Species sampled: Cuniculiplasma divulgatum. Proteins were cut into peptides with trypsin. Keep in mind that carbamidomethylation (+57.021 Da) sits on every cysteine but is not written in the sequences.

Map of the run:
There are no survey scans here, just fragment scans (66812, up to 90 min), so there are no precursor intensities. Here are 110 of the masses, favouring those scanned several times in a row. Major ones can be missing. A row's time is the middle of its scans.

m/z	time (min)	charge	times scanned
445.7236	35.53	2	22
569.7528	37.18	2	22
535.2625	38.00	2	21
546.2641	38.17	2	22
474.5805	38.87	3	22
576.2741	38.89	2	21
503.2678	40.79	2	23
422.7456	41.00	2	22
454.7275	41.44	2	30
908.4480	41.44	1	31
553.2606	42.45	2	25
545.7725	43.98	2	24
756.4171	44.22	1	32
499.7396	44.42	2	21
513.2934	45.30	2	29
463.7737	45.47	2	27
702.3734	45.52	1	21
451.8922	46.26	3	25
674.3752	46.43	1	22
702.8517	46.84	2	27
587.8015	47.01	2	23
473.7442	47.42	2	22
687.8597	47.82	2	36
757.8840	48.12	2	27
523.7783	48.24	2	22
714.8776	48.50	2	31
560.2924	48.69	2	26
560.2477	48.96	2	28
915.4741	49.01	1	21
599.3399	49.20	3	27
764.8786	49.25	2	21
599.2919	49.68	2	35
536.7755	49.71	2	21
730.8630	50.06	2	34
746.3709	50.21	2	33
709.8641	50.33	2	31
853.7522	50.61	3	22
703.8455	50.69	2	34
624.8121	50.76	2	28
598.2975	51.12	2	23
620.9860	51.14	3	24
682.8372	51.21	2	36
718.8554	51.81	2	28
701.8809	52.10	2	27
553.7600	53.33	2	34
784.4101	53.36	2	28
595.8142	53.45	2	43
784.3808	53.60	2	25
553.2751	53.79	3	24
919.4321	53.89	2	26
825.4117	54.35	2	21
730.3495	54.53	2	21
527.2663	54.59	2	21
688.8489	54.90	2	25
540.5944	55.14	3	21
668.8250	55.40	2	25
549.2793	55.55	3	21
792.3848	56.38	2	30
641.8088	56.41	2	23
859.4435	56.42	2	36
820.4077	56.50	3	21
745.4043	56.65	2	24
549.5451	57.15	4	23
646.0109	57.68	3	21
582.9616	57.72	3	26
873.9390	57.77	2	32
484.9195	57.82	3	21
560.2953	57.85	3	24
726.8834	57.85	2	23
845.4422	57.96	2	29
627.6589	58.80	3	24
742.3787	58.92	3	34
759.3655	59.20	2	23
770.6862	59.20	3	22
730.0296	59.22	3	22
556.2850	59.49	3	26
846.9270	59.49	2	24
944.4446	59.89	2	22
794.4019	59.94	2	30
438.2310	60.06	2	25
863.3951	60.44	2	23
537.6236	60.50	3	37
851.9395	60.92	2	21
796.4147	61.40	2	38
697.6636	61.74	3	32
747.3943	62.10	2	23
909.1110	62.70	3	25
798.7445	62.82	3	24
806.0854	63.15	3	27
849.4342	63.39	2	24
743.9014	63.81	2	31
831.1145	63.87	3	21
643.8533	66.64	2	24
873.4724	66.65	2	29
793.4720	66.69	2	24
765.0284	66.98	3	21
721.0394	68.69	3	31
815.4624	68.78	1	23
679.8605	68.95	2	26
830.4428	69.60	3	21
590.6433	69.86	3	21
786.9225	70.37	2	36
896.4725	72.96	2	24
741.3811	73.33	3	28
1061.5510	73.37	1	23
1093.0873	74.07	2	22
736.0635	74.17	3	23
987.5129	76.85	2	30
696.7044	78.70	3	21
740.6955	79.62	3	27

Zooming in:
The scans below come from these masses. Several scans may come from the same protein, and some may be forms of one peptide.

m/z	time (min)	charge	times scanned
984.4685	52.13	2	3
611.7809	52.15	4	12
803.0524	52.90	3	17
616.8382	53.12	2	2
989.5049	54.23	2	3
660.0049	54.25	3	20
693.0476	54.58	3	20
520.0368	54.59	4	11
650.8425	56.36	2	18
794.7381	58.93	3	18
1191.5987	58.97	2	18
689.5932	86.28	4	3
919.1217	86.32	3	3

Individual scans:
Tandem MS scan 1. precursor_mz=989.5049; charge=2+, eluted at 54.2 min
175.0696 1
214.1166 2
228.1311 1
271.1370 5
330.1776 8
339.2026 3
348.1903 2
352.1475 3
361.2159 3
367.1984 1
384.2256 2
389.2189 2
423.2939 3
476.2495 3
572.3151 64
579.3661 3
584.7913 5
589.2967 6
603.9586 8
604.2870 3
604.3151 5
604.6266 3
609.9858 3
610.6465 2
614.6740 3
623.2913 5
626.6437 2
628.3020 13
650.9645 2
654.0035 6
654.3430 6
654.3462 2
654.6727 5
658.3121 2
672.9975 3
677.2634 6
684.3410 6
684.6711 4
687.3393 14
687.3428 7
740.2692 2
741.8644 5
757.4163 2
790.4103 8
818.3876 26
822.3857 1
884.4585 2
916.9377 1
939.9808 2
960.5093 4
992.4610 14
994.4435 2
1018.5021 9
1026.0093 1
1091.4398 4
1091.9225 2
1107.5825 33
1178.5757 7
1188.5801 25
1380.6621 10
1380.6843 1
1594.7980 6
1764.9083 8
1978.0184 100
Proposed sequence: VNGIITPYKPMSMEAAAGK (prob. 0.90)
Source protein: S-adenosylmethionine synthetase (CPM_0006, A0A1N5RYP3)
Explained peaks:
175.0696 1 unassigned
214.1166 2 b2
228.1311 1 unassigned
271.1370 5 b3
330.1776 8 unassigned
339.2026 3 unassigned
348.1903 2 unassigned
352.1475 3 unassigned
361.2159 3 unassigned
367.1984 1 b4-NH3
384.2256 2 b4
389.2189 2 unassigned
423.2939 3 unassigned
476.2495 3 unassigned
572.3151 64 unassigned
579.3661 3 unassigned
584.7913 5 unassigned
589.2967 6 unassigned
603.9586 8 unassigned
604.2870 3 unassigned
604.3151 5 unassigned
604.6266 3 unassigned
609.9858 3 unassigned
610.6465 2 unassigned
614.6740 3 unassigned
623.2913 5 unassigned
626.6437 2 unassigned
628.3020 13 unassigned
650.9645 2 unassigned
654.0035 6 unassigned
654.3430 6 unassigned
654.3462 2 unassigned
654.6727 5 unassigned
658.3121 2 unassigned
672.9975 3 unassigned
677.2634 6 unassigned
684.3410 6 unassigned
684.6711 4 unassigned
687.3393 14 unassigned
687.3428 7 unassigned
740.2692 2 unassigned
741.8644 5 unassigned
757.4163 2 unassigned
790.4103 8 unassigned
818.3876 26 unassigned
822.3857 1 unassigned
884.4585 2 unassigned
916.9377 1 unassigned
939.9808 2 y18++
960.5093 4 unassigned
992.4610 14 y10
994.4435 2 unassigned
1018.5021 9 unassigned
1026.0093 1 unassigned
1091.4398 4 unassigned
1091.9225 2 unassigned
1107.5825 33 unassigned
1178.5757 7 unassigned
1188.5801 25 unassigned
1380.6621 10 y13
1380.6843 1 unassigned
1594.7980 6 y15
1764.9083 8 y17
1978.0184 100 p

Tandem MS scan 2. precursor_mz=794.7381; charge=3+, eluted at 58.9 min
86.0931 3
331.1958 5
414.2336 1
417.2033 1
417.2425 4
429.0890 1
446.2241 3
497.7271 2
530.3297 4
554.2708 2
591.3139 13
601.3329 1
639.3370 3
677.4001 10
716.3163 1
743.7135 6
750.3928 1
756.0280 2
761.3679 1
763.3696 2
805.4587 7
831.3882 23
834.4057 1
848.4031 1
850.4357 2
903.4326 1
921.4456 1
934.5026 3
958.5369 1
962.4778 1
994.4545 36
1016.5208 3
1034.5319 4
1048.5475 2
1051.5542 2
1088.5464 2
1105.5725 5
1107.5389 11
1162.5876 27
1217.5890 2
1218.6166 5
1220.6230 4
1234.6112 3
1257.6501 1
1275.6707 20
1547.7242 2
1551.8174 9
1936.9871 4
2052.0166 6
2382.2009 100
Proposed sequence: SIDNPHVASLQIIYGDNVDPSK (prob. 0.90)
Source protein: S-adenosylmethionine synthetase (CPM_0006, A0A1N5RYP3)
Explained peaks:
86.0931 3 unassigned
331.1958 5 y3
414.2336 1 unassigned
417.2033 1 unassigned
417.2425 4 unassigned
429.0890 1 unassigned
446.2241 3 y4
497.7271 2 y9++
530.3297 4 unassigned
554.2708 2 y10++
591.3139 13 unassigned
601.3329 1 unassigned
639.3370 3 unassigned
677.4001 10 unassigned
716.3163 1 unassigned
743.7135 6 unassigned
750.3928 1 unassigned
756.0280 2 unassigned
761.3679 1 unassigned
763.3696 2 b7
805.4587 7 unassigned
831.3882 23 y8
834.4057 1 b8
848.4031 1 unassigned
850.4357 2 unassigned
903.4326 1 b9-H2O
921.4456 1 b9
934.5026 3 unassigned
958.5369 1 unassigned
962.4778 1 unassigned
994.4545 36 y9
1016.5208 3 b10-H2O
1034.5319 4 b10
1048.5475 2 unassigned
1051.5542 2 unassigned
1088.5464 2 unassigned
1105.5725 5 unassigned
1107.5389 11 y10
1162.5876 27 b11
1217.5890 2 unassigned
1218.6166 5 unassigned
1220.6230 4 y11
1234.6112 3 unassigned
1257.6501 1 b12-H2O
1275.6707 20 b12
1547.7242 2 unassigned
1551.8174 9 b14
1936.9871 4 b18
2052.0166 6 b19
2382.2009 100 p

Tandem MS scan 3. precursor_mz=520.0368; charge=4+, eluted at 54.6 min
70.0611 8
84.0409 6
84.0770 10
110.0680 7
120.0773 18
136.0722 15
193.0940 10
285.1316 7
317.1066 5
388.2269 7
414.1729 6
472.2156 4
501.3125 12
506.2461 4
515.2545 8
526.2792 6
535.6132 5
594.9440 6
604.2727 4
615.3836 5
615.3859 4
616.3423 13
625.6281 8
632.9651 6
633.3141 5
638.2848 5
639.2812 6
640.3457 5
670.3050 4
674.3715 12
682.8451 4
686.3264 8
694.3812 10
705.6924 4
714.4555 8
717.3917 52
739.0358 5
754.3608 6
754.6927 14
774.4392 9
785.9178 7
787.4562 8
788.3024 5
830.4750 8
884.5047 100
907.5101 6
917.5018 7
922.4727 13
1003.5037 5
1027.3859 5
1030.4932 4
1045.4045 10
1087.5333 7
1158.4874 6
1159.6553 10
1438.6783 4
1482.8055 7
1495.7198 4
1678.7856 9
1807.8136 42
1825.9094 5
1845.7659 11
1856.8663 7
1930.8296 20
Proposed sequence: IAEHVVKEEGGDVVEVLVR (prob. 0.60)
Source protein: S-adenosylmethionine synthetase (CPM_0006, A0A1N5RYP3), if the peptide is right
Explained peaks:
70.0611 8 unassigned
84.0409 6 unassigned
84.0770 10 unassigned
110.0680 7 unassigned
120.0773 18 unassigned
136.0722 15 unassigned
193.0940 10 unassigned
285.1316 7 unassigned
317.1066 5 unassigned
388.2269 7 unassigned
414.1729 6 unassigned
472.2156 4 unassigned
501.3125 12 unassigned
506.2461 4 unassigned
515.2545 8 unassigned
526.2792 6 unassigned
535.6132 5 unassigned
594.9440 6 unassigned
604.2727 4 unassigned
615.3836 5 y5
615.3859 4 unassigned
616.3423 13 unassigned
625.6281 8 unassigned
632.9651 6 unassigned
633.3141 5 unassigned
638.2848 5 unassigned
639.2812 6 unassigned
640.3457 5 unassigned
670.3050 4 unassigned
674.3715 12 unassigned
682.8451 4 unassigned
686.3264 8 unassigned
694.3812 10 unassigned
705.6924 4 unassigned
714.4555 8 y6
717.3917 52 unassigned
739.0358 5 unassigned
754.3608 6 unassigned
754.6927 14 unassigned
774.4392 9 unassigned
785.9178 7 unassigned
787.4562 8 unassigned
788.3024 5 unassigned
830.4750 8 unassigned
884.5047 100 unassigned
907.5101 6 unassigned
917.5018 7 unassigned
922.4727 13 unassigned
1003.5037 5 unassigned
1027.3859 5 unassigned
1030.4932 4 unassigned
1045.4045 10 unassigned
1087.5333 7 unassigned
1158.4874 6 unassigned
1159.6553 10 unassigned
1438.6783 4 unassigned
1482.8055 7 unassigned
1495.7198 4 unassigned
1678.7856 9 unassigned
1807.8136 42 unassigned
1825.9094 5 unassigned
1845.7659 11 unassigned
1856.8663 7 unassigned
1930.8296 20 unassigned

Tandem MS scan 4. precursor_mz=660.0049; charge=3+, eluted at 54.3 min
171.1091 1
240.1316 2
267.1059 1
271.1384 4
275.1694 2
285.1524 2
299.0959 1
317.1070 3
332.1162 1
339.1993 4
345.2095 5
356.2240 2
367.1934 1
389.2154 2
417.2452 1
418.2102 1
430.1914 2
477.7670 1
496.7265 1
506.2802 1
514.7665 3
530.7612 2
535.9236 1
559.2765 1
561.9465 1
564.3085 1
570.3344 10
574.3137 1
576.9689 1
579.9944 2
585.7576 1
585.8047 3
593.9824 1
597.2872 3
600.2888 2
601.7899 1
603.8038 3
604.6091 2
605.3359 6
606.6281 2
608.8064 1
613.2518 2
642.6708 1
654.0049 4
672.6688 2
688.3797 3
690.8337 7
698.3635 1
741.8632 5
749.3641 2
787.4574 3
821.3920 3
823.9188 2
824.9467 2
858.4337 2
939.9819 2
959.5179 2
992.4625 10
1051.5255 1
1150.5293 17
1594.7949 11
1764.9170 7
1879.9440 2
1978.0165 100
The same neutral mass as scan 1, in a different charge state and at about the same time. Recurring here: scan 1's b3, y10, y15, y17 and y18++.
Proposed sequence: VNGIITPYKPMSMEAAAGK (prob. 0.90)
Source protein: S-adenosylmethionine synthetase (CPM_0006, A0A1N5RYP3)
Explained peaks:
171.1091 1 unassigned
240.1316 2 unassigned
267.1059 1 unassigned
271.1384 4 b3
275.1694 2 y3
285.1524 2 unassigned
299.0959 1 unassigned
317.1070 3 unassigned
332.1162 1 unassigned
339.1993 4 unassigned
345.2095 5 unassigned
356.2240 2 unassigned
367.1934 1 b4-NH3
389.2154 2 unassigned
417.2452 1 y5
418.2102 1 unassigned
430.1914 2 unassigned
477.7670 1 unassigned
496.7265 1 y10++
506.2802 1 unassigned
514.7665 3 unassigned
530.7612 2 unassigned
535.9236 1 unassigned
559.2765 1 unassigned
561.9465 1 unassigned
564.3085 1 unassigned
570.3344 10 unassigned
574.3137 1 unassigned
576.9689 1 unassigned
579.9944 2 unassigned
585.7576 1 unassigned
585.8047 3 unassigned
593.9824 1 unassigned
597.2872 3 unassigned
600.2888 2 unassigned
601.7899 1 unassigned
603.8038 3 unassigned
604.6091 2 unassigned
605.3359 6 unassigned
606.6281 2 unassigned
608.8064 1 unassigned
613.2518 2 unassigned
642.6708 1 unassigned
654.0049 4 p-H2O+++
672.6688 2 unassigned
688.3797 3 unassigned
690.8337 7 y13++
698.3635 1 unassigned
741.8632 5 unassigned
749.3641 2 unassigned
787.4574 3 unassigned
821.3920 3 unassigned
823.9188 2 unassigned
824.9467 2 unassigned
858.4337 2 unassigned
939.9819 2 y18++
959.5179 2 unassigned
992.4625 10 y10
1051.5255 1 unassigned
1150.5293 17 unassigned
1594.7949 11 y15
1764.9170 7 y17
1879.9440 2 unassigned
1978.0165 100 p

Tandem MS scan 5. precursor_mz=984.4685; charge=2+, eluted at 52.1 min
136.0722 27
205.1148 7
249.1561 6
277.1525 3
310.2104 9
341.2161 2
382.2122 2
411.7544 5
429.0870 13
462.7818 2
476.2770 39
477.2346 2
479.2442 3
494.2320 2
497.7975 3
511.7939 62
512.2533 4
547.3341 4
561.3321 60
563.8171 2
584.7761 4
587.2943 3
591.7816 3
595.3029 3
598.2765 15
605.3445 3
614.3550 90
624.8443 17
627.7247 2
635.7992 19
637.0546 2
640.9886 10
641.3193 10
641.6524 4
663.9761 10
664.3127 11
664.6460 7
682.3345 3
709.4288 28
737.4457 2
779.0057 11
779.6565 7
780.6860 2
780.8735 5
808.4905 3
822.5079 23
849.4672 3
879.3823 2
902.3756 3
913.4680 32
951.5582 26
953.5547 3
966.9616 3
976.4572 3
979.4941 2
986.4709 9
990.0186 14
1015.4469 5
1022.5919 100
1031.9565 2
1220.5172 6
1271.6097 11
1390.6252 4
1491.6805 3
Proposed sequence: YLTVTGLSQENGDDGSVGR (prob. 0.40)
Source protein: S-adenosylmethionine synthetase (CPM_0006, A0A1N5RYP3), if the peptide is right
Explained peaks:
136.0722 27 unassigned
205.1148 7 unassigned
249.1561 6 a2
277.1525 3 b2
310.2104 9 unassigned
341.2161 2 unassigned
382.2122 2 unassigned
411.7544 5 unassigned
429.0870 13 unassigned
462.7818 2 unassigned
476.2770 39 unassigned
477.2346 2 unassigned
479.2442 3 unassigned
494.2320 2 unassigned
497.7975 3 unassigned
511.7939 62 unassigned
512.2533 4 unassigned
547.3341 4 unassigned
561.3321 60 unassigned
563.8171 2 unassigned
584.7761 4 unassigned
587.2943 3 unassigned
591.7816 3 unassigned
595.3029 3 unassigned
598.2765 15 unassigned
605.3445 3 unassigned
614.3550 90 unassigned
624.8443 17 unassigned
627.7247 2 unassigned
635.7992 19 unassigned
637.0546 2 unassigned
640.9886 10 unassigned
641.3193 10 unassigned
641.6524 4 unassigned
663.9761 10 unassigned
664.3127 11 unassigned
664.6460 7 unassigned
682.3345 3 unassigned
709.4288 28 unassigned
737.4457 2 unassigned
779.0057 11 unassigned
779.6565 7 unassigned
780.6860 2 unassigned
780.8735 5 unassigned
808.4905 3 unassigned
822.5079 23 unassigned
849.4672 3 unassigned
879.3823 2 unassigned
902.3756 3 unassigned
913.4680 32 unassigned
951.5582 26 unassigned
953.5547 3 unassigned
966.9616 3 unassigned
976.4572 3 unassigned
979.4941 2 unassigned
986.4709 9 unassigned
990.0186 14 unassigned
1015.4469 5 unassigned
1022.5919 100 unassigned
1031.9565 2 unassigned
1220.5172 6 y12
1271.6097 11 unassigned
1390.6252 4 y14
1491.6805 3 y15

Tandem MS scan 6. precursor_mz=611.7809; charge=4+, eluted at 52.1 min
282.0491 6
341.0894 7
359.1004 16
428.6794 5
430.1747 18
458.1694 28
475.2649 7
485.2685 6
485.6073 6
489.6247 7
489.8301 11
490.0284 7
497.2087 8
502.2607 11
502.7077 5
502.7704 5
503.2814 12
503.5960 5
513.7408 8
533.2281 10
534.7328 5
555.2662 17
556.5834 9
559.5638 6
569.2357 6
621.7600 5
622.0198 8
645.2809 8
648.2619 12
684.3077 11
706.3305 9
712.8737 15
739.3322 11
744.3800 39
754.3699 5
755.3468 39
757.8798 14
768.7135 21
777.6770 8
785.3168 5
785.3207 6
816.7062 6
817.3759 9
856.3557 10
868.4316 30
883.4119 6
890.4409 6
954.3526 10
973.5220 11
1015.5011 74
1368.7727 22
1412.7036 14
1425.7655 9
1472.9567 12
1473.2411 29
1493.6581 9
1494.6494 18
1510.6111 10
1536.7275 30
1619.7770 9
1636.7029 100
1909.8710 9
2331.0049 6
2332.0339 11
Proposed sequence: none found

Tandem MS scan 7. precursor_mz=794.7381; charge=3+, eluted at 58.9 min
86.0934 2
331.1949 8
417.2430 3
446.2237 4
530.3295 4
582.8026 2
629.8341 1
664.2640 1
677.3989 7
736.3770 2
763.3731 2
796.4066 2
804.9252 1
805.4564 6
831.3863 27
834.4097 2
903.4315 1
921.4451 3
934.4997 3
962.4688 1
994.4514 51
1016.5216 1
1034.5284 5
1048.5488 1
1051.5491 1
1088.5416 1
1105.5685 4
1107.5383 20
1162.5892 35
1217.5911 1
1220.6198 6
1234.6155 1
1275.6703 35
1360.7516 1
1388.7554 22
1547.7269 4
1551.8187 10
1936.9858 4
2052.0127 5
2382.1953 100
The same precursor as scan 2 and at about the same time. Recurring here: scan 2's b18, b19, y3, y4, y8, y9, y10 and y11.
Proposed sequence: SIDNPHVASLQIIYGDNVDPSK (prob. 0.99)
Source protein: S-adenosylmethionine synthetase (CPM_0006, A0A1N5RYP3)
Explained peaks:
86.0934 2 unassigned
331.1949 8 y3
417.2430 3 unassigned
446.2237 4 y4
530.3295 4 unassigned
582.8026 2 unassigned
629.8341 1 unassigned
664.2640 1 unassigned
677.3989 7 unassigned
736.3770 2 unassigned
763.3731 2 b7
796.4066 2 b15-NH3++
804.9252 1 b15++
805.4564 6 unassigned
831.3863 27 y8
834.4097 2 b8
903.4315 1 b9-H2O
921.4451 3 b9
934.4997 3 unassigned
962.4688 1 unassigned
994.4514 51 y9
1016.5216 1 b10-H2O
1034.5284 5 b10
1048.5488 1 unassigned
1051.5491 1 unassigned
1088.5416 1 unassigned
1105.5685 4 unassigned
1107.5383 20 y10
1162.5892 35 b11
1217.5911 1 unassigned
1220.6198 6 y11
1234.6155 1 unassigned
1275.6703 35 b12
1360.7516 1 unassigned
1388.7554 22 b13
1547.7269 4 unassigned
1551.8187 10 b14
1936.9858 4 b18
2052.0127 5 b19
2382.1953 100 p

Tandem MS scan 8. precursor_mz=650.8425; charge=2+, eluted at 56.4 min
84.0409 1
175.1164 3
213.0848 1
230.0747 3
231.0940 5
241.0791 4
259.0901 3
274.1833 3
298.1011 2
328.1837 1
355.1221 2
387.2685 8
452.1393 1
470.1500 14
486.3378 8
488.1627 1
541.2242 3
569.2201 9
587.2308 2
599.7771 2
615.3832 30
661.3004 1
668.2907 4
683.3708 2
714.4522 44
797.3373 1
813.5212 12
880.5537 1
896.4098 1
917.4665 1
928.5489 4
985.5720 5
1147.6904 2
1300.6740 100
Proposed sequence: EEGGDVVEVLVR (prob. 0.99)
Source protein: S-adenosylmethionine synthetase (CPM_0006, A0A1N5RYP3)
Explained peaks:
84.0409 1 unassigned
175.1164 3 y1
213.0848 1 unassigned
230.0747 3 unassigned
231.0940 5 a2
241.0791 4 b2-H2O
259.0901 3 b2
274.1833 3 y2
298.1011 2 b3-H2O
328.1837 1 unassigned
355.1221 2 b4-H2O
387.2685 8 y3
452.1393 1 unassigned
470.1500 14 b5-H2O
486.3378 8 y4
488.1627 1 b5
541.2242 3 unassigned
569.2201 9 b6-H2O
587.2308 2 b6
599.7771 2 unassigned
615.3832 30 y5
661.3004 1 unassigned
668.2907 4 b7-H2O
683.3708 2 unassigned
714.4522 44 y6
797.3373 1 b8-H2O
813.5212 12 y7
880.5537 1 unassigned
896.4098 1 b9-H2O
917.4665 1 unassigned
928.5489 4 y8
985.5720 5 y9
1147.6904 2 unassigned
1300.6740 100 p

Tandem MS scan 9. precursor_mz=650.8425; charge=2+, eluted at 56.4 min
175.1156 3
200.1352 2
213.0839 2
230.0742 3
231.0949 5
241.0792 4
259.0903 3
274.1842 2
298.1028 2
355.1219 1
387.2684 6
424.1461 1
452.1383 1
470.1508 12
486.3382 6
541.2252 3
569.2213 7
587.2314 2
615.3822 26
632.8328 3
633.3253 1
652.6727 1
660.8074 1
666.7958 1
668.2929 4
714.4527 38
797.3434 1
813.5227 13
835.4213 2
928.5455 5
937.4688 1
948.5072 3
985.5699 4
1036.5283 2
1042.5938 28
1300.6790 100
The same precursor as scan 8 and at about the same time. The peaks in common include that scan's y2, y3, y4, y5, y6, y7, y8 and y9.
Proposed sequence: EEGGDVVEVLVR (prob. 0.99)
Source protein: S-adenosylmethionine synthetase (CPM_0006, A0A1N5RYP3)
Explained peaks:
175.1156 3 y1
200.1352 2 unassigned
213.0839 2 unassigned
230.0742 3 unassigned
231.0949 5 a2
241.0792 4 b2-H2O
259.0903 3 b2
274.1842 2 y2
298.1028 2 b3-H2O
355.1219 1 b4-H2O
387.2684 6 y3
424.1461 1 unassigned
452.1383 1 unassigned
470.1508 12 b5-H2O
486.3382 6 y4
541.2252 3 unassigned
569.2213 7 b6-H2O
587.2314 2 b6
615.3822 26 y5
632.8328 3 unassigned
633.3253 1 unassigned
652.6727 1 unassigned
660.8074 1 unassigned
666.7958 1 unassigned
668.2929 4 b7-H2O
714.4527 38 y6
797.3434 1 b8-H2O
813.5227 13 y7
835.4213 2 unassigned
928.5455 5 y8
937.4688 1 unassigned
948.5072 3 unassigned
985.5699 4 y9
1036.5283 2 unassigned
1042.5938 28 y10
1300.6790 100 p

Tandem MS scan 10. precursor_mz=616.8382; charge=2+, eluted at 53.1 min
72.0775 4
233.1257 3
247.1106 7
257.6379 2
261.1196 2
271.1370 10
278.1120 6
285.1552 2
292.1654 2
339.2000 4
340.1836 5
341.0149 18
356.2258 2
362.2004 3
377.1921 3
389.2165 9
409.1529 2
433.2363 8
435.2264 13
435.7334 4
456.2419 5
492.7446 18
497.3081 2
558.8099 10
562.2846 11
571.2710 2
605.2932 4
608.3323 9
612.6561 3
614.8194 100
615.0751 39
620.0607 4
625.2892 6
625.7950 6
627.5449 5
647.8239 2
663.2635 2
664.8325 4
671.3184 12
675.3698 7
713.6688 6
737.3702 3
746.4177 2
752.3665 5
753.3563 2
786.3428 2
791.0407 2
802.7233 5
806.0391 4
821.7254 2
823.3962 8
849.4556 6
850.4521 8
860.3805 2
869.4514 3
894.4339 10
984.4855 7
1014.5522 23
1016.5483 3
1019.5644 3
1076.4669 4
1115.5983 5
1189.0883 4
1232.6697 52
Proposed sequence: VNGIITPYKPM (prob. 0.45)
Source protein: S-adenosylmethionine synthetase (CPM_0006, A0A1N5RYP3), if the peptide is right
Explained peaks:
72.0775 4 unassigned
233.1257 3 unassigned
247.1106 7 y2
257.6379 2 unassigned
261.1196 2 unassigned
271.1370 10 b3
278.1120 6 unassigned
285.1552 2 unassigned
292.1654 2 unassigned
339.2000 4 unassigned
340.1836 5 unassigned
341.0149 18 unassigned
356.2258 2 unassigned
362.2004 3 unassigned
377.1921 3 unassigned
389.2165 9 unassigned
409.1529 2 unassigned
433.2363 8 unassigned
435.2264 13 unassigned
435.7334 4 unassigned
456.2419 5 unassigned
492.7446 18 unassigned
497.3081 2 b5
558.8099 10 unassigned
562.2846 11 unassigned
571.2710 2 unassigned
605.2932 4 unassigned
608.3323 9 p-NH3++
612.6561 3 unassigned
614.8194 100 unassigned
615.0751 39 unassigned
620.0607 4 unassigned
625.2892 6 unassigned
625.7950 6 unassigned
627.5449 5 unassigned
647.8239 2 unassigned
663.2635 2 unassigned
664.8325 4 unassigned
671.3184 12 unassigned
675.3698 7 unassigned
713.6688 6 unassigned
737.3702 3 unassigned
746.4177 2 unassigned
752.3665 5 unassigned
753.3563 2 unassigned
786.3428 2 unassigned
791.0407 2 unassigned
802.7233 5 unassigned
806.0391 4 unassigned
821.7254 2 unassigned
823.3962 8 unassigned
849.4556 6 y7
850.4521 8 unassigned
860.3805 2 unassigned
869.4514 3 unassigned
894.4339 10 unassigned
984.4855 7 unassigned
1014.5522 23 unassigned
1016.5483 3 unassigned
1019.5644 3 y9
1076.4669 4 unassigned
1115.5983 5 y10-H2O
1189.0883 4 unassigned
1232.6697 52 p

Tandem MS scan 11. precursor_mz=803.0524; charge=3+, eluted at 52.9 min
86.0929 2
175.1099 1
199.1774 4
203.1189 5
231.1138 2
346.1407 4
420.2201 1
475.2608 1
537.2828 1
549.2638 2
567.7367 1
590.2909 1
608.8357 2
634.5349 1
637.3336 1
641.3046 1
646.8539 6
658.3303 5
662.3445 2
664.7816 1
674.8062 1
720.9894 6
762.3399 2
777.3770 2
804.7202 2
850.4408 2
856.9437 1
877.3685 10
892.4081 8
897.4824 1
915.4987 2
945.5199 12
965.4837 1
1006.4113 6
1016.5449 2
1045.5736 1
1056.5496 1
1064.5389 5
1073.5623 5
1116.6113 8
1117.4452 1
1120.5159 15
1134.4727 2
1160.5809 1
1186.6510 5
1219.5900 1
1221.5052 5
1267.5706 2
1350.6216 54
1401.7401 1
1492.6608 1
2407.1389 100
Proposed sequence: ITSHYLTVTGLSQEN[+0.9840]GDDGSVGR (prob. 0.90)
Source protein: S-adenosylmethionine synthetase (CPM_0006, A0A1N5RYP3)
Explained peaks:
86.0929 2 unassigned
175.1099 1 unassigned
199.1774 4 unassigned
203.1189 5 unassigned
231.1138 2 unassigned
346.1407 4 unassigned
420.2201 1 unassigned
475.2608 1 y5
537.2828 1 b10++
549.2638 2 unassigned
567.7367 1 y11++
590.2909 1 y6
608.8357 2 unassigned
634.5349 1 unassigned
637.3336 1 b12++
641.3046 1 unassigned
646.8539 6 unassigned
658.3303 5 unassigned
662.3445 2 unassigned
664.7816 1 unassigned
674.8062 1 unassigned
720.9894 6 unassigned
762.3399 2 y8
777.3770 2 unassigned
804.7202 2 unassigned
850.4408 2 unassigned
856.9437 1 unassigned
877.3685 10 y9
892.4081 8 unassigned
897.4824 1 b8-H2O
915.4987 2 b8
945.5199 12 unassigned
965.4837 1 unassigned
1006.4113 6 y10
1016.5449 2 b9
1045.5736 1 a10
1056.5496 1 unassigned
1064.5389 5 unassigned
1073.5623 5 b10
1116.6113 8 unassigned
1117.4452 1 y11-NH3
1120.5159 15 unassigned
1134.4727 2 y11
1160.5809 1 unassigned
1186.6510 5 b11
1219.5900 1 unassigned
1221.5052 5 y12
1267.5706 2 unassigned
1350.6216 54 unassigned
1401.7401 1 b13
1492.6608 1 y15
2407.1389 100 p

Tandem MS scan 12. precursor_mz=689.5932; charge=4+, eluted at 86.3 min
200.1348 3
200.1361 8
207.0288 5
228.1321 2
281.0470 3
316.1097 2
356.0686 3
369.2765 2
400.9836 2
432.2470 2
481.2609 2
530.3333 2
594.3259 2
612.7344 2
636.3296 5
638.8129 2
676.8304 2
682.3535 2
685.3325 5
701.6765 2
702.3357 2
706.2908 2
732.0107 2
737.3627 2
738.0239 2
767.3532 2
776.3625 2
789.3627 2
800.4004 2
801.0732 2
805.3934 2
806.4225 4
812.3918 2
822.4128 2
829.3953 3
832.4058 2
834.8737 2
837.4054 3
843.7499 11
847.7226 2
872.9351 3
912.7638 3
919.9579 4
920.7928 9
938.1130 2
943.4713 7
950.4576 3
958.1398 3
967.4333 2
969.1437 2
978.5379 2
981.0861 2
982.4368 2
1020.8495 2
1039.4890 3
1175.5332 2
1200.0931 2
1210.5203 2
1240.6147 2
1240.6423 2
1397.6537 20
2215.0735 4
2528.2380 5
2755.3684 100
Proposed sequence: NIEAITDHELEHIFDLTQGFVEGK (prob. 0.90)
Source protein: S-adenosylmethionine synthetase (CPM_0006, A0A1N5RYP3)
Explained peaks:
200.1348 3 unassigned
200.1361 8 a2
207.0288 5 unassigned
228.1321 2 b2
281.0470 3 unassigned
316.1097 2 unassigned
356.0686 3 unassigned
369.2765 2 unassigned
400.9836 2 unassigned
432.2470 2 y4
481.2609 2 y9-NH3++
530.3333 2 unassigned
594.3259 2 unassigned
612.7344 2 unassigned
636.3296 5 y6
638.8129 2 unassigned
676.8304 2 unassigned
682.3535 2 unassigned
685.3325 5 p-NH3++++
701.6765 2 unassigned
702.3357 2 unassigned
706.2908 2 unassigned
732.0107 2 unassigned
737.3627 2 y13-NH3++
738.0239 2 unassigned
767.3532 2 unassigned
776.3625 2 unassigned
789.3627 2 unassigned
800.4004 2 y21+++
801.0732 2 unassigned
805.3934 2 unassigned
806.4225 4 unassigned
812.3918 2 unassigned
822.4128 2 unassigned
829.3953 3 unassigned
832.4058 2 unassigned
834.8737 2 unassigned
837.4054 3 unassigned
843.7499 11 unassigned
847.7226 2 unassigned
872.9351 3 unassigned
912.7638 3 unassigned
919.9579 4 unassigned
920.7928 9 unassigned
938.1130 2 unassigned
943.4713 7 unassigned
950.4576 3 unassigned
958.1398 3 unassigned
967.4333 2 unassigned
969.1437 2 unassigned
978.5379 2 y9
981.0861 2 unassigned
982.4368 2 unassigned
1020.8495 2 unassigned
1039.4890 3 unassigned
1175.5332 2 unassigned
1200.0931 2 y21++
1210.5203 2 unassigned
1240.6147 2 y11
1240.6423 2 unassigned
1397.6537 20 unassigned
2215.0735 4 y19
2528.2380 5 y22
2755.3684 100 p

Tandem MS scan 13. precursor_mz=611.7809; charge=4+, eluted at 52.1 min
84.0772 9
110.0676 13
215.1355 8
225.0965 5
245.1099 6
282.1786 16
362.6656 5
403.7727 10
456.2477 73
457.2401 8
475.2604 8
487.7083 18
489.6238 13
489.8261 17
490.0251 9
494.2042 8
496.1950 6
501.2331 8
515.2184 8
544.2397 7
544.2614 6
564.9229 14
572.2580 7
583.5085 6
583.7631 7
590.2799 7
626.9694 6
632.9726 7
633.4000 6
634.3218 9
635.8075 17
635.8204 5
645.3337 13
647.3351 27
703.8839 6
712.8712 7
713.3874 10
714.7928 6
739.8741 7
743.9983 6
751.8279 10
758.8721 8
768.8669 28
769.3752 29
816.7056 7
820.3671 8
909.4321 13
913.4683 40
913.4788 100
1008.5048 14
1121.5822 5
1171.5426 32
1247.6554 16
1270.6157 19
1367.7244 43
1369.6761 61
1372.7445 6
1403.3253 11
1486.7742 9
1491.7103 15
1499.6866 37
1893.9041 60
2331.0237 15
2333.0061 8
Proposed sequence: not identified

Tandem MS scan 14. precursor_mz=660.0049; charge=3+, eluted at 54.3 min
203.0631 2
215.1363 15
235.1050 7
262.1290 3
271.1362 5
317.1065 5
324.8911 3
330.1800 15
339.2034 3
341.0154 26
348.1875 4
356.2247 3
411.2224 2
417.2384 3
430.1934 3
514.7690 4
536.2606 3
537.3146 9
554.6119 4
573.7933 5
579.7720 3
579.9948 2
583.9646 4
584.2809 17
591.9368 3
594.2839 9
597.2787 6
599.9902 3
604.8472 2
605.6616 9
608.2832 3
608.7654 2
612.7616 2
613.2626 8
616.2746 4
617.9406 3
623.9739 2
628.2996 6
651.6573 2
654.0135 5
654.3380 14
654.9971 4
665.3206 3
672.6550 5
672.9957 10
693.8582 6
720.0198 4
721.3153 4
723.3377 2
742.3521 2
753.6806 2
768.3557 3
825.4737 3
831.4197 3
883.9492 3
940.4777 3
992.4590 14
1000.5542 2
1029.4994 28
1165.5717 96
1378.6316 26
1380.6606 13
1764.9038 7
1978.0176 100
The same precursor as scan 4 and at about the same time. Recurring here: that scan's b3, y5, y10 and y17.
Proposed sequence: VNGIITPYKPMSMEAAAGK (prob. 0.90)
Source protein: S-adenosylmethionine synthetase (CPM_0006, A0A1N5RYP3)
Explained peaks:
203.0631 2 unassigned
215.1363 15 unassigned
235.1050 7 unassigned
262.1290 3 unassigned
271.1362 5 b3
317.1065 5 unassigned
324.8911 3 unassigned
330.1800 15 unassigned
339.2034 3 unassigned
341.0154 26 unassigned
348.1875 4 unassigned
356.2247 3 unassigned
411.2224 2 unassigned
417.2384 3 y5
430.1934 3 unassigned
514.7690 4 unassigned
536.2606 3 unassigned
537.3146 9 unassigned
554.6119 4 unassigned
573.7933 5 unassigned
579.7720 3 unassigned
579.9948 2 unassigned
583.9646 4 unassigned
584.2809 17 unassigned
591.9368 3 unassigned
594.2839 9 unassigned
597.2787 6 unassigned
599.9902 3 unassigned
604.8472 2 unassigned
605.6616 9 unassigned
608.2832 3 unassigned
608.7654 2 unassigned
612.7616 2 unassigned
613.2626 8 unassigned
616.2746 4 unassigned
617.9406 3 unassigned
623.9739 2 unassigned
628.2996 6 unassigned
651.6573 2 unassigned
654.0135 5 p-H2O+++
654.3380 14 p-NH3+++
654.9971 4 unassigned
665.3206 3 unassigned
672.6550 5 unassigned
672.9957 10 unassigned
693.8582 6 unassigned
720.0198 4 unassigned
721.3153 4 unassigned
723.3377 2 unassigned
742.3521 2 unassigned
753.6806 2 unassigned
768.3557 3 unassigned
825.4737 3 unassigned
831.4197 3 unassigned
883.9492 3 unassigned
940.4777 3 unassigned
992.4590 14 y10
1000.5542 2 unassigned
1029.4994 28 unassigned
1165.5717 96 unassigned
1378.6316 26 unassigned
1380.6606 13 y13
1764.9038 7 y17
1978.0176 100 p

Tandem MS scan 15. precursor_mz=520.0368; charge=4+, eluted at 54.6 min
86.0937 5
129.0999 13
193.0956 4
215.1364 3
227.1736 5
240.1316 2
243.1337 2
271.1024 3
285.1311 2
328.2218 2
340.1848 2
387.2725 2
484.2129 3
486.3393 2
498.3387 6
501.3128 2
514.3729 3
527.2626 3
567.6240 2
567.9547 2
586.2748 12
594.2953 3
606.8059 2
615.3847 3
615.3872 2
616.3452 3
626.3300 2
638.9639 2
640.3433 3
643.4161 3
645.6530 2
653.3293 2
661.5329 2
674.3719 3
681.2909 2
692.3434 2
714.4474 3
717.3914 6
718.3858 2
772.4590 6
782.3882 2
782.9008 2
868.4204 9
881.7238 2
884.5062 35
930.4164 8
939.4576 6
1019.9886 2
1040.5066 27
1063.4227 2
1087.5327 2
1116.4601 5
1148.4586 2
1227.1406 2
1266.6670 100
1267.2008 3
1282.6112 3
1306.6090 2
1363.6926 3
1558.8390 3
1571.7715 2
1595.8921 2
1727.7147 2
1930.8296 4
Compared with scan 8, the neutral mass is about 776.45 Da heavier. Shared peaks include scan 8's y3, y4, y5 and y6. Shifted by that mass: scan 8's b6 to 1363.6926 (b13 here).
Proposed sequence: IAEHVVKEEGGDVVEVLVR (prob. 0.60)
Source protein: S-adenosylmethionine synthetase (CPM_0006, A0A1N5RYP3), if the peptide is right
Explained peaks:
86.0937 5 unassigned
129.0999 13 unassigned
193.0956 4 unassigned
215.1364 3 unassigned
227.1736 5 unassigned
240.1316 2 unassigned
243.1337 2 unassigned
271.1024 3 unassigned
285.1311 2 unassigned
328.2218 2 unassigned
340.1848 2 unassigned
387.2725 2 y3
484.2129 3 unassigned
486.3393 2 y4
498.3387 6 unassigned
501.3128 2 unassigned
514.3729 3 unassigned
527.2626 3 unassigned
567.6240 2 unassigned
567.9547 2 unassigned
586.2748 12 unassigned
594.2953 3 unassigned
606.8059 2 unassigned
615.3847 3 y5
615.3872 2 unassigned
616.3452 3 unassigned
626.3300 2 unassigned
638.9639 2 unassigned
640.3433 3 unassigned
643.4161 3 unassigned
645.6530 2 unassigned
653.3293 2 unassigned
661.5329 2 unassigned
674.3719 3 unassigned
681.2909 2 unassigned
692.3434 2 unassigned
714.4474 3 y6
717.3914 6 unassigned
718.3858 2 unassigned
772.4590 6 unassigned
782.3882 2 unassigned
782.9008 2 unassigned
868.4204 9 unassigned
881.7238 2 unassigned
884.5062 35 unassigned
930.4164 8 unassigned
939.4576 6 unassigned
1019.9886 2 unassigned
1040.5066 27 unassigned
1063.4227 2 unassigned
1087.5327 2 unassigned
1116.4601 5 unassigned
1148.4586 2 unassigned
1227.1406 2 unassigned
1266.6670 100 unassigned
1267.2008 3 unassigned
1282.6112 3 unassigned
1306.6090 2 unassigned
1363.6926 3 b13
1558.8390 3 unassigned
1571.7715 2 unassigned
1595.8921 2 unassigned
1727.7147 2 unassigned
1930.8296 4 unassigned

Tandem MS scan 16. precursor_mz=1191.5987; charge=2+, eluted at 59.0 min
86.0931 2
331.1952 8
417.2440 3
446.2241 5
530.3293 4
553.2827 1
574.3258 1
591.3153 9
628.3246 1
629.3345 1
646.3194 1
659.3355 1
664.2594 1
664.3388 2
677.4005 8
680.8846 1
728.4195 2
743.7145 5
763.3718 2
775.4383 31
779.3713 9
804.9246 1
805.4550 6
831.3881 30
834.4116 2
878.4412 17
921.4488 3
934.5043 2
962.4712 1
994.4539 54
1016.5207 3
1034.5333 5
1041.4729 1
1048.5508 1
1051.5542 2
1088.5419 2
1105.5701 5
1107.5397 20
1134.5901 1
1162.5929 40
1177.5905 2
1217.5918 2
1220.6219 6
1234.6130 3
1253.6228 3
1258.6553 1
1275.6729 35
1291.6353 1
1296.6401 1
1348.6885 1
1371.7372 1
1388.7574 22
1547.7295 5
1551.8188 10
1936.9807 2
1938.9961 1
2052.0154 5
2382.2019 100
Same neutral mass as scan 2, in a different charge state and at about the same time. The peaks in common include scan 2's b18, b19, y3, y4, y8, y9, y10 and y11.
Proposed sequence: SIDNPHVASLQIIYGDNVDPSK (prob. 0.99)
Source protein: S-adenosylmethionine synthetase (CPM_0006, A0A1N5RYP3)
Explained peaks:
86.0931 2 unassigned
331.1952 8 y3
417.2440 3 unassigned
446.2241 5 y4
530.3293 4 unassigned
553.2827 1 unassigned
574.3258 1 unassigned
591.3153 9 unassigned
628.3246 1 unassigned
629.3345 1 b12-H2O++
646.3194 1 unassigned
659.3355 1 y6
664.2594 1 unassigned
664.3388 2 unassigned
677.4005 8 unassigned
680.8846 1 unassigned
728.4195 2 unassigned
743.7145 5 unassigned
763.3718 2 b7
775.4383 31 unassigned
779.3713 9 unassigned
804.9246 1 b15++
805.4550 6 unassigned
831.3881 30 y8
834.4116 2 b8
878.4412 17 unassigned
921.4488 3 b9
934.5043 2 unassigned
962.4712 1 unassigned
994.4539 54 y9
1016.5207 3 b10-H2O
1034.5333 5 b10
1041.4729 1 unassigned
1048.5508 1 unassigned
1051.5542 2 unassigned
1088.5419 2 unassigned
1105.5701 5 unassigned
1107.5397 20 y10
1134.5901 1 a11
1162.5929 40 b11
1177.5905 2 unassigned
1217.5918 2 unassigned
1220.6219 6 y11
1234.6130 3 unassigned
1253.6228 3 unassigned
1258.6553 1 b12-NH3
1275.6729 35 b12
1291.6353 1 unassigned
1296.6401 1 unassigned
1348.6885 1 y12
1371.7372 1 b13-NH3
1388.7574 22 b13
1547.7295 5 unassigned
1551.8188 10 b14
1936.9807 2 b18
1938.9961 1 unassigned
2052.0154 5 b19
2382.2019 100 p

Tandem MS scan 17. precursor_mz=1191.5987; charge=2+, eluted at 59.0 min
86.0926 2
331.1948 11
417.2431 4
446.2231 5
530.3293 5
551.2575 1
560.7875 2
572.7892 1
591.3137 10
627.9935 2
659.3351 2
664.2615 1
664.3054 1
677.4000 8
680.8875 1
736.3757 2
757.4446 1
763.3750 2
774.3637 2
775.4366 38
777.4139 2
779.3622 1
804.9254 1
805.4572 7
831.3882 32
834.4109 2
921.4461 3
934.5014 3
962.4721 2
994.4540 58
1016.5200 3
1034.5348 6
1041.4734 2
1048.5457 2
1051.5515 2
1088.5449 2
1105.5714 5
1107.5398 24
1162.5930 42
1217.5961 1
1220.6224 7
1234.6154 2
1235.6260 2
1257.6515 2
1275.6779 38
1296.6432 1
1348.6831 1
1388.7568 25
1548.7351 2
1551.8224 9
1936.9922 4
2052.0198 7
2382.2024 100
The same precursor as scan 16 and at about the same time. The peaks in common include scan 16's y3, y4, y6, y8, y9, y10, y11 and y12.
Proposed sequence: SIDNPHVASLQIIYGDNVDPSK (prob. 0.99)
Source protein: S-adenosylmethionine synthetase (CPM_0006, A0A1N5RYP3)
Explained peaks:
86.0926 2 unassigned
331.1948 11 y3
417.2431 4 unassigned
446.2231 5 y4
530.3293 5 unassigned
551.2575 1 unassigned
560.7875 2 unassigned
572.7892 1 b11-H2O++
591.3137 10 unassigned
627.9935 2 unassigned
659.3351 2 y6
664.2615 1 unassigned
664.3054 1 b6
677.4000 8 unassigned
680.8875 1 unassigned
736.3757 2 unassigned
757.4446 1 unassigned
763.3750 2 b7
774.3637 2 y7
775.4366 38 unassigned
777.4139 2 unassigned
779.3622 1 unassigned
804.9254 1 b15++
805.4572 7 unassigned
831.3882 32 y8
834.4109 2 b8
921.4461 3 b9
934.5014 3 unassigned
962.4721 2 unassigned
994.4540 58 y9
1016.5200 3 b10-H2O
1034.5348 6 b10
1041.4734 2 unassigned
1048.5457 2 unassigned
1051.5515 2 unassigned
1088.5449 2 unassigned
1105.5714 5 unassigned
1107.5398 24 y10
1162.5930 42 b11
1217.5961 1 unassigned
1220.6224 7 y11
1234.6154 2 unassigned
1235.6260 2 unassigned
1257.6515 2 b12-H2O
1275.6779 38 b12
1296.6432 1 unassigned
1348.6831 1 y12
1388.7568 25 b13
1548.7351 2 unassigned
1551.8224 9 b14
1936.9922 4 b18
2052.0198 7 b19
2382.2024 100 p

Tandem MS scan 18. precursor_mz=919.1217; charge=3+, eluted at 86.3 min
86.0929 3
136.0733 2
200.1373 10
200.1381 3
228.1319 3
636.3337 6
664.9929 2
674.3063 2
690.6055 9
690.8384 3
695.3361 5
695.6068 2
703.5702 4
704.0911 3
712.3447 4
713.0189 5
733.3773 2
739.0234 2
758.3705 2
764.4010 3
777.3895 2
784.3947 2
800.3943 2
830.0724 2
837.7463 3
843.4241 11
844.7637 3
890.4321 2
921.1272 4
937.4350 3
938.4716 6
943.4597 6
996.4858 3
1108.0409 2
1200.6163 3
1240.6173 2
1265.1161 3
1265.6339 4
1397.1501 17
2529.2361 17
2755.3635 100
Same neutral mass as scan 12, at another charge and at about the same time. Recurring here: that scan's b2, y6, y11 and y21+++.
Proposed sequence: NIEAITDHELEHIFDLTQGFVEGK (prob. 0.60)
Source protein: S-adenosylmethionine synthetase (CPM_0006, A0A1N5RYP3), if the peptide is right
Explained peaks:
86.0929 3 unassigned
136.0733 2 unassigned
200.1373 10 unassigned
200.1381 3 a2
228.1319 3 b2
636.3337 6 y6
664.9929 2 unassigned
674.3063 2 unassigned
690.6055 9 unassigned
690.8384 3 unassigned
695.3361 5 unassigned
695.6068 2 unassigned
703.5702 4 unassigned
704.0911 3 unassigned
712.3447 4 unassigned
713.0189 5 unassigned
733.3773 2 unassigned
739.0234 2 unassigned
758.3705 2 b13++
764.4010 3 y7
777.3895 2 unassigned
784.3947 2 unassigned
800.3943 2 y21+++
830.0724 2 unassigned
837.7463 3 unassigned
843.4241 11 unassigned
844.7637 3 unassigned
890.4321 2 unassigned
921.1272 4 unassigned
937.4350 3 b16-NH3++
938.4716 6 unassigned
943.4597 6 unassigned
996.4858 3 b17++
1108.0409 2 y19++
1200.6163 3 unassigned
1240.6173 2 y11
1265.1161 3 unassigned
1265.6339 4 unassigned
1397.1501 17 unassigned
2529.2361 17 unassigned
2755.3635 100 p

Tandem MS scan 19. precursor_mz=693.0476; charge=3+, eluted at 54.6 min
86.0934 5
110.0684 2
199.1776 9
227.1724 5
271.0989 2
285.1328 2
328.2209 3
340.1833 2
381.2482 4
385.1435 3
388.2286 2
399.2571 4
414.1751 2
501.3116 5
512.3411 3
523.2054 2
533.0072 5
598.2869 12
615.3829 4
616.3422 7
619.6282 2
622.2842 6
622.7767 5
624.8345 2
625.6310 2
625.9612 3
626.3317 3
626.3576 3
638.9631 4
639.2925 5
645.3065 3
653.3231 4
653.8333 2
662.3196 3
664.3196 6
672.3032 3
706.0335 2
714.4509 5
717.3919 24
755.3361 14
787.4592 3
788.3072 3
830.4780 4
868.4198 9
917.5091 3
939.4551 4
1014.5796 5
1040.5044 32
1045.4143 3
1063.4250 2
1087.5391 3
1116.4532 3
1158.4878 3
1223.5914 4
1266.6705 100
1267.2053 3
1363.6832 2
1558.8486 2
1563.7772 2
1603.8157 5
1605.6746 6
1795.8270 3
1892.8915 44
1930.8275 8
Compared with scan 8, the neutral mass is about 776.45 Da heavier. The peaks in common include scan 8's y5 and y6. Shifted by that mass: scan 8's b6 to 1363.6832 (b13 here).
Proposed sequence: IAEHVVKEEGGDVVEVLVR (prob. 0.60)
Source protein: S-adenosylmethionine synthetase (CPM_0006, A0A1N5RYP3), if the peptide is right
Explained peaks:
86.0934 5 unassigned
110.0684 2 imm. H
199.1776 9 unassigned
227.1724 5 unassigned
271.0989 2 unassigned
285.1328 2 unassigned
328.2209 3 unassigned
340.1833 2 unassigned
381.2482 4 unassigned
385.1435 3 unassigned
388.2286 2 unassigned
399.2571 4 unassigned
414.1751 2 unassigned
501.3116 5 unassigned
512.3411 3 unassigned
523.2054 2 unassigned
533.0072 5 unassigned
598.2869 12 unassigned
615.3829 4 y5
616.3422 7 unassigned
619.6282 2 unassigned
622.2842 6 unassigned
622.7767 5 unassigned
624.8345 2 unassigned
625.6310 2 unassigned
625.9612 3 unassigned
626.3317 3 unassigned
626.3576 3 unassigned
638.9631 4 unassigned
639.2925 5 unassigned
645.3065 3 unassigned
653.3231 4 unassigned
653.8333 2 unassigned
662.3196 3 unassigned
664.3196 6 unassigned
672.3032 3 unassigned
706.0335 2 unassigned
714.4509 5 y6
717.3919 24 unassigned
755.3361 14 unassigned
787.4592 3 unassigned
788.3072 3 unassigned
830.4780 4 unassigned
868.4198 9 unassigned
917.5091 3 unassigned
939.4551 4 unassigned
1014.5796 5 unassigned
1040.5044 32 unassigned
1045.4143 3 unassigned
1063.4250 2 unassigned
1087.5391 3 unassigned
1116.4532 3 unassigned
1158.4878 3 unassigned
1223.5914 4 unassigned
1266.6705 100 unassigned
1267.2053 3 unassigned
1363.6832 2 b13
1558.8486 2 unassigned
1563.7772 2 unassigned
1603.8157 5 unassigned
1605.6746 6 unassigned
1795.8270 3 unassigned
1892.8915 44 unassigned
1930.8275 8 unassigned

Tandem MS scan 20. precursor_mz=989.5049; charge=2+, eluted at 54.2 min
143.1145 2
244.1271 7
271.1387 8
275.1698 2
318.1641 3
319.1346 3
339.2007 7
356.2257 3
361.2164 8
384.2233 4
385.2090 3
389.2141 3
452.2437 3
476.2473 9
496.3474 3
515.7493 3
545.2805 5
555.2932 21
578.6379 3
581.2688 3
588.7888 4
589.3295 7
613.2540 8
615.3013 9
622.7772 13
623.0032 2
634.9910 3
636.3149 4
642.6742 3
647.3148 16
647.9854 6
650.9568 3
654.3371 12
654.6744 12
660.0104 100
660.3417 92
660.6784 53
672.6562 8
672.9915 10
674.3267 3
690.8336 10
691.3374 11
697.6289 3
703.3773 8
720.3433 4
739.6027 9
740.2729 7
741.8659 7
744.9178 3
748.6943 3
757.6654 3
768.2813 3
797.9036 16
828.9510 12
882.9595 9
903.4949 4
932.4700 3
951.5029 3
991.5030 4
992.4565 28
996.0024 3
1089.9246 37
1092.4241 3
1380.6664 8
Same precursor as scan 1 and at about the same time. The peaks in common include that scan's b3, b4, y10 and y13.
Proposed sequence: VNGIITPYKPMSMEAAAGK (prob. 0.90)
Source protein: S-adenosylmethionine synthetase (CPM_0006, A0A1N5RYP3)
Explained peaks:
143.1145 2 unassigned
244.1271 7 unassigned
271.1387 8 b3
275.1698 2 y3
318.1641 3 unassigned
319.1346 3 unassigned
339.2007 7 unassigned
356.2257 3 unassigned
361.2164 8 unassigned
384.2233 4 b4
385.2090 3 unassigned
389.2141 3 unassigned
452.2437 3 unassigned
476.2473 9 unassigned
496.3474 3 unassigned
515.7493 3 unassigned
545.2805 5 unassigned
555.2932 21 unassigned
578.6379 3 unassigned
581.2688 3 unassigned
588.7888 4 unassigned
589.3295 7 unassigned
613.2540 8 unassigned
615.3013 9 unassigned
622.7772 13 unassigned
623.0032 2 unassigned
634.9910 3 unassigned
636.3149 4 unassigned
642.6742 3 unassigned
647.3148 16 unassigned
647.9854 6 unassigned
650.9568 3 unassigned
654.3371 12 unassigned
654.6744 12 unassigned
660.0104 100 unassigned
660.3417 92 unassigned
660.6784 53 unassigned
672.6562 8 unassigned
672.9915 10 unassigned
674.3267 3 unassigned
690.8336 10 y13++
691.3374 11 y13++ 13C
697.6289 3 unassigned
703.3773 8 unassigned
720.3433 4 unassigned
739.6027 9 unassigned
740.2729 7 unassigned
741.8659 7 unassigned
744.9178 3 unassigned
748.6943 3 unassigned
757.6654 3 unassigned
768.2813 3 unassigned
797.9036 16 y15++
828.9510 12 unassigned
882.9595 9 y17++
903.4949 4 unassigned
932.4700 3 unassigned
951.5029 3 unassigned
991.5030 4 unassigned
992.4565 28 y10
996.0024 3 unassigned
1089.9246 37 unassigned
1092.4241 3 unassigned
1380.6664 8 y13

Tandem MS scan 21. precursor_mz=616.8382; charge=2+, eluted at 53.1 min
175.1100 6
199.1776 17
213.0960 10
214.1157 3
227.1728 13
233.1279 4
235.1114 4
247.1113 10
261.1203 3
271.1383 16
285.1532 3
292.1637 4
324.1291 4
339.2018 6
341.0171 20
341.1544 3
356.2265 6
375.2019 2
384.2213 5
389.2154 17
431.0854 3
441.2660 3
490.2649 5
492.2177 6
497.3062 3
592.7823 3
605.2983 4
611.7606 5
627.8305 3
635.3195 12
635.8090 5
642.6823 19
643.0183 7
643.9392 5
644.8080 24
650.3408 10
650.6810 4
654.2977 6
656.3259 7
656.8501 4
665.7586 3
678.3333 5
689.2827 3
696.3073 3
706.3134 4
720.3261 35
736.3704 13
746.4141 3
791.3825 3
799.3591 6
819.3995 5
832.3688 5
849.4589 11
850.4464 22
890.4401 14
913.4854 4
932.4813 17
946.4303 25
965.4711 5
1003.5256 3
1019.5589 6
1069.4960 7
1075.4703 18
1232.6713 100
Compared with scan 14, the neutral mass is about 745.33 Da lighter. Shared peaks include that scan's b3. Shifted by that mass: that scan's y13 to 635.3195 (y5 here), y17 to 1019.5589 (y9 here).
Proposed sequence: VNGIITPYKPM (prob. 0.90)
Source protein: S-adenosylmethionine synthetase (CPM_0006, A0A1N5RYP3)
Explained peaks:
175.1100 6 unassigned
199.1776 17 unassigned
213.0960 10 unassigned
214.1157 3 b2
227.1728 13 unassigned
233.1279 4 unassigned
235.1114 4 unassigned
247.1113 10 y2
261.1203 3 unassigned
271.1383 16 b3
285.1532 3 unassigned
292.1637 4 unassigned
324.1291 4 unassigned
339.2018 6 unassigned
341.0171 20 unassigned
341.1544 3 unassigned
356.2265 6 a4
375.2019 2 y3
384.2213 5 b4
389.2154 17 unassigned
431.0854 3 unassigned
441.2660 3 unassigned
490.2649 5 unassigned
492.2177 6 unassigned
497.3062 3 b5
592.7823 3 unassigned
605.2983 4 unassigned
611.7606 5 unassigned
627.8305 3 unassigned
635.3195 12 y5
635.8090 5 unassigned
642.6823 19 unassigned
643.0183 7 unassigned
643.9392 5 unassigned
644.8080 24 unassigned
650.3408 10 unassigned
650.6810 4 unassigned
654.2977 6 unassigned
656.3259 7 unassigned
656.8501 4 unassigned
665.7586 3 unassigned
678.3333 5 unassigned
689.2827 3 unassigned
696.3073 3 unassigned
706.3134 4 unassigned
720.3261 35 unassigned
736.3704 13 y6
746.4141 3 unassigned
791.3825 3 unassigned
799.3591 6 unassigned
819.3995 5 unassigned
832.3688 5 unassigned
849.4589 11 y7
850.4464 22 unassigned
890.4401 14 unassigned
913.4854 4 unassigned
932.4813 17 unassigned
946.4303 25 unassigned
965.4711 5 unassigned
1003.5256 3 unassigned
1019.5589 6 y9
1069.4960 7 unassigned
1075.4703 18 unassigned
1232.6713 100 p

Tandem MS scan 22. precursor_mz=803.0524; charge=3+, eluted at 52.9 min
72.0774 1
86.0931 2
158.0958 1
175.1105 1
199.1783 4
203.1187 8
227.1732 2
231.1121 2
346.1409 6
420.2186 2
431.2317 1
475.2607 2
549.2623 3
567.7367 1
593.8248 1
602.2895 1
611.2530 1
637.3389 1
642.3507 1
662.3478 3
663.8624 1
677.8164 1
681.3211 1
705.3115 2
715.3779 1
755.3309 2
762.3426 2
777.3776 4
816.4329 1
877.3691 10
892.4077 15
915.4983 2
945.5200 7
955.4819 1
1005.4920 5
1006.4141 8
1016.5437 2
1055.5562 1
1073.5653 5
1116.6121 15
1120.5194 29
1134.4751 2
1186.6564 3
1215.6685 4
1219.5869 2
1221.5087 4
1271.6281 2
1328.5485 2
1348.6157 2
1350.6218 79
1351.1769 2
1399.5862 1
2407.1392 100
The same precursor as scan 11 and at about the same time. The peaks in common include that scan's b12++, y5, y8, y9, y10, y11, y11++ and y12.
Proposed sequence: ITSHYLTVTGLSQEN[+0.9840]GDDGSVGR (prob. 0.90)
Source protein: S-adenosylmethionine synthetase (CPM_0006, A0A1N5RYP3)
Explained peaks:
72.0774 1 unassigned
86.0931 2 unassigned
158.0958 1 unassigned
175.1105 1 unassigned
199.1783 4 unassigned
203.1187 8 unassigned
227.1732 2 unassigned
231.1121 2 unassigned
346.1409 6 unassigned
420.2186 2 unassigned
431.2317 1 unassigned
475.2607 2 y5
549.2623 3 unassigned
567.7367 1 y11++
593.8248 1 b11++
602.2895 1 b5
611.2530 1 y12++
637.3389 1 b12++
642.3507 1 unassigned
662.3478 3 unassigned
663.8624 1 unassigned
677.8164 1 unassigned
681.3211 1 unassigned
705.3115 2 y7
715.3779 1 b6
755.3309 2 unassigned
762.3426 2 y8
777.3776 4 unassigned
816.4329 1 b7
877.3691 10 y9
892.4077 15 unassigned
915.4983 2 b8
945.5200 7 unassigned
955.4819 1 unassigned
1005.4920 5 unassigned
1006.4141 8 y10
1016.5437 2 b9
1055.5562 1 b10-H2O
1073.5653 5 b10
1116.6121 15 unassigned
1120.5194 29 unassigned
1134.4751 2 y11
1186.6564 3 b11
1215.6685 4 unassigned
1219.5869 2 unassigned
1221.5087 4 y12
1271.6281 2 unassigned
1328.5485 2 unassigned
1348.6157 2 unassigned
1350.6218 79 unassigned
1351.1769 2 unassigned
1399.5862 1 unassigned
2407.1392 100 p

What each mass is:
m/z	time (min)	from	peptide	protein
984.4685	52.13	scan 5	YLTVTGLSQENGDDGSVGR (only a guess)	S-adenosylmethionine synthetase (A0A1N5RYP3), if the peptide is right
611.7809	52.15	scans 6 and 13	unknown	-
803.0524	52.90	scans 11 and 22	ITSHYLTVTGLSQEN[+0.9840]GDDGSVGR	S-adenosylmethionine synthetase (A0A1N5RYP3)
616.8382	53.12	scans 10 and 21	VNGIITPYKPM	S-adenosylmethionine synthetase (A0A1N5RYP3)
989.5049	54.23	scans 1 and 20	VNGIITPYKPMSMEAAAGK	S-adenosylmethionine synthetase (A0A1N5RYP3)
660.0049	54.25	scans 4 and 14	VNGIITPYKPMSMEAAAGK	S-adenosylmethionine synthetase (A0A1N5RYP3)
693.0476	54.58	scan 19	IAEHVVKEEGGDVVEVLVR (uncertain)	S-adenosylmethionine synthetase (A0A1N5RYP3), if the peptide is right
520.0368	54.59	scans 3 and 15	IAEHVVKEEGGDVVEVLVR (uncertain)	S-adenosylmethionine synthetase (A0A1N5RYP3), if the peptide is right
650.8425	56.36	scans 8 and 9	EEGGDVVEVLVR	S-adenosylmethionine synthetase (A0A1N5RYP3)
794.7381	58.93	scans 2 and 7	SIDNPHVASLQIIYGDNVDPSK	S-adenosylmethionine synthetase (A0A1N5RYP3)
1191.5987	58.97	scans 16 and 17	SIDNPHVASLQIIYGDNVDPSK	S-adenosylmethionine synthetase (A0A1N5RYP3)
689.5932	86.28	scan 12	NIEAITDHELEHIFDLTQGFVEGK	S-adenosylmethionine synthetase (A0A1N5RYP3)
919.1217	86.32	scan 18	NIEAITDHELEHIFDLTQGFVEGK (uncertain)	S-adenosylmethionine synthetase (A0A1N5RYP3), if the peptide is right

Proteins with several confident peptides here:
- Scans 1, 2, 4, 7, 8, 9, 11, 12, 14, 16, 17, 20, 21 and 22: 6 peptides of S-adenosylmethionine synthetase (CPM_0006, A0A1N5RYP3). These scans cover residues 261-283, 287-305, 329-340, 348-369 and 373-396 of its 400 residues. Scans 3, 5, 10, 15, 18 and 19 may belong here too.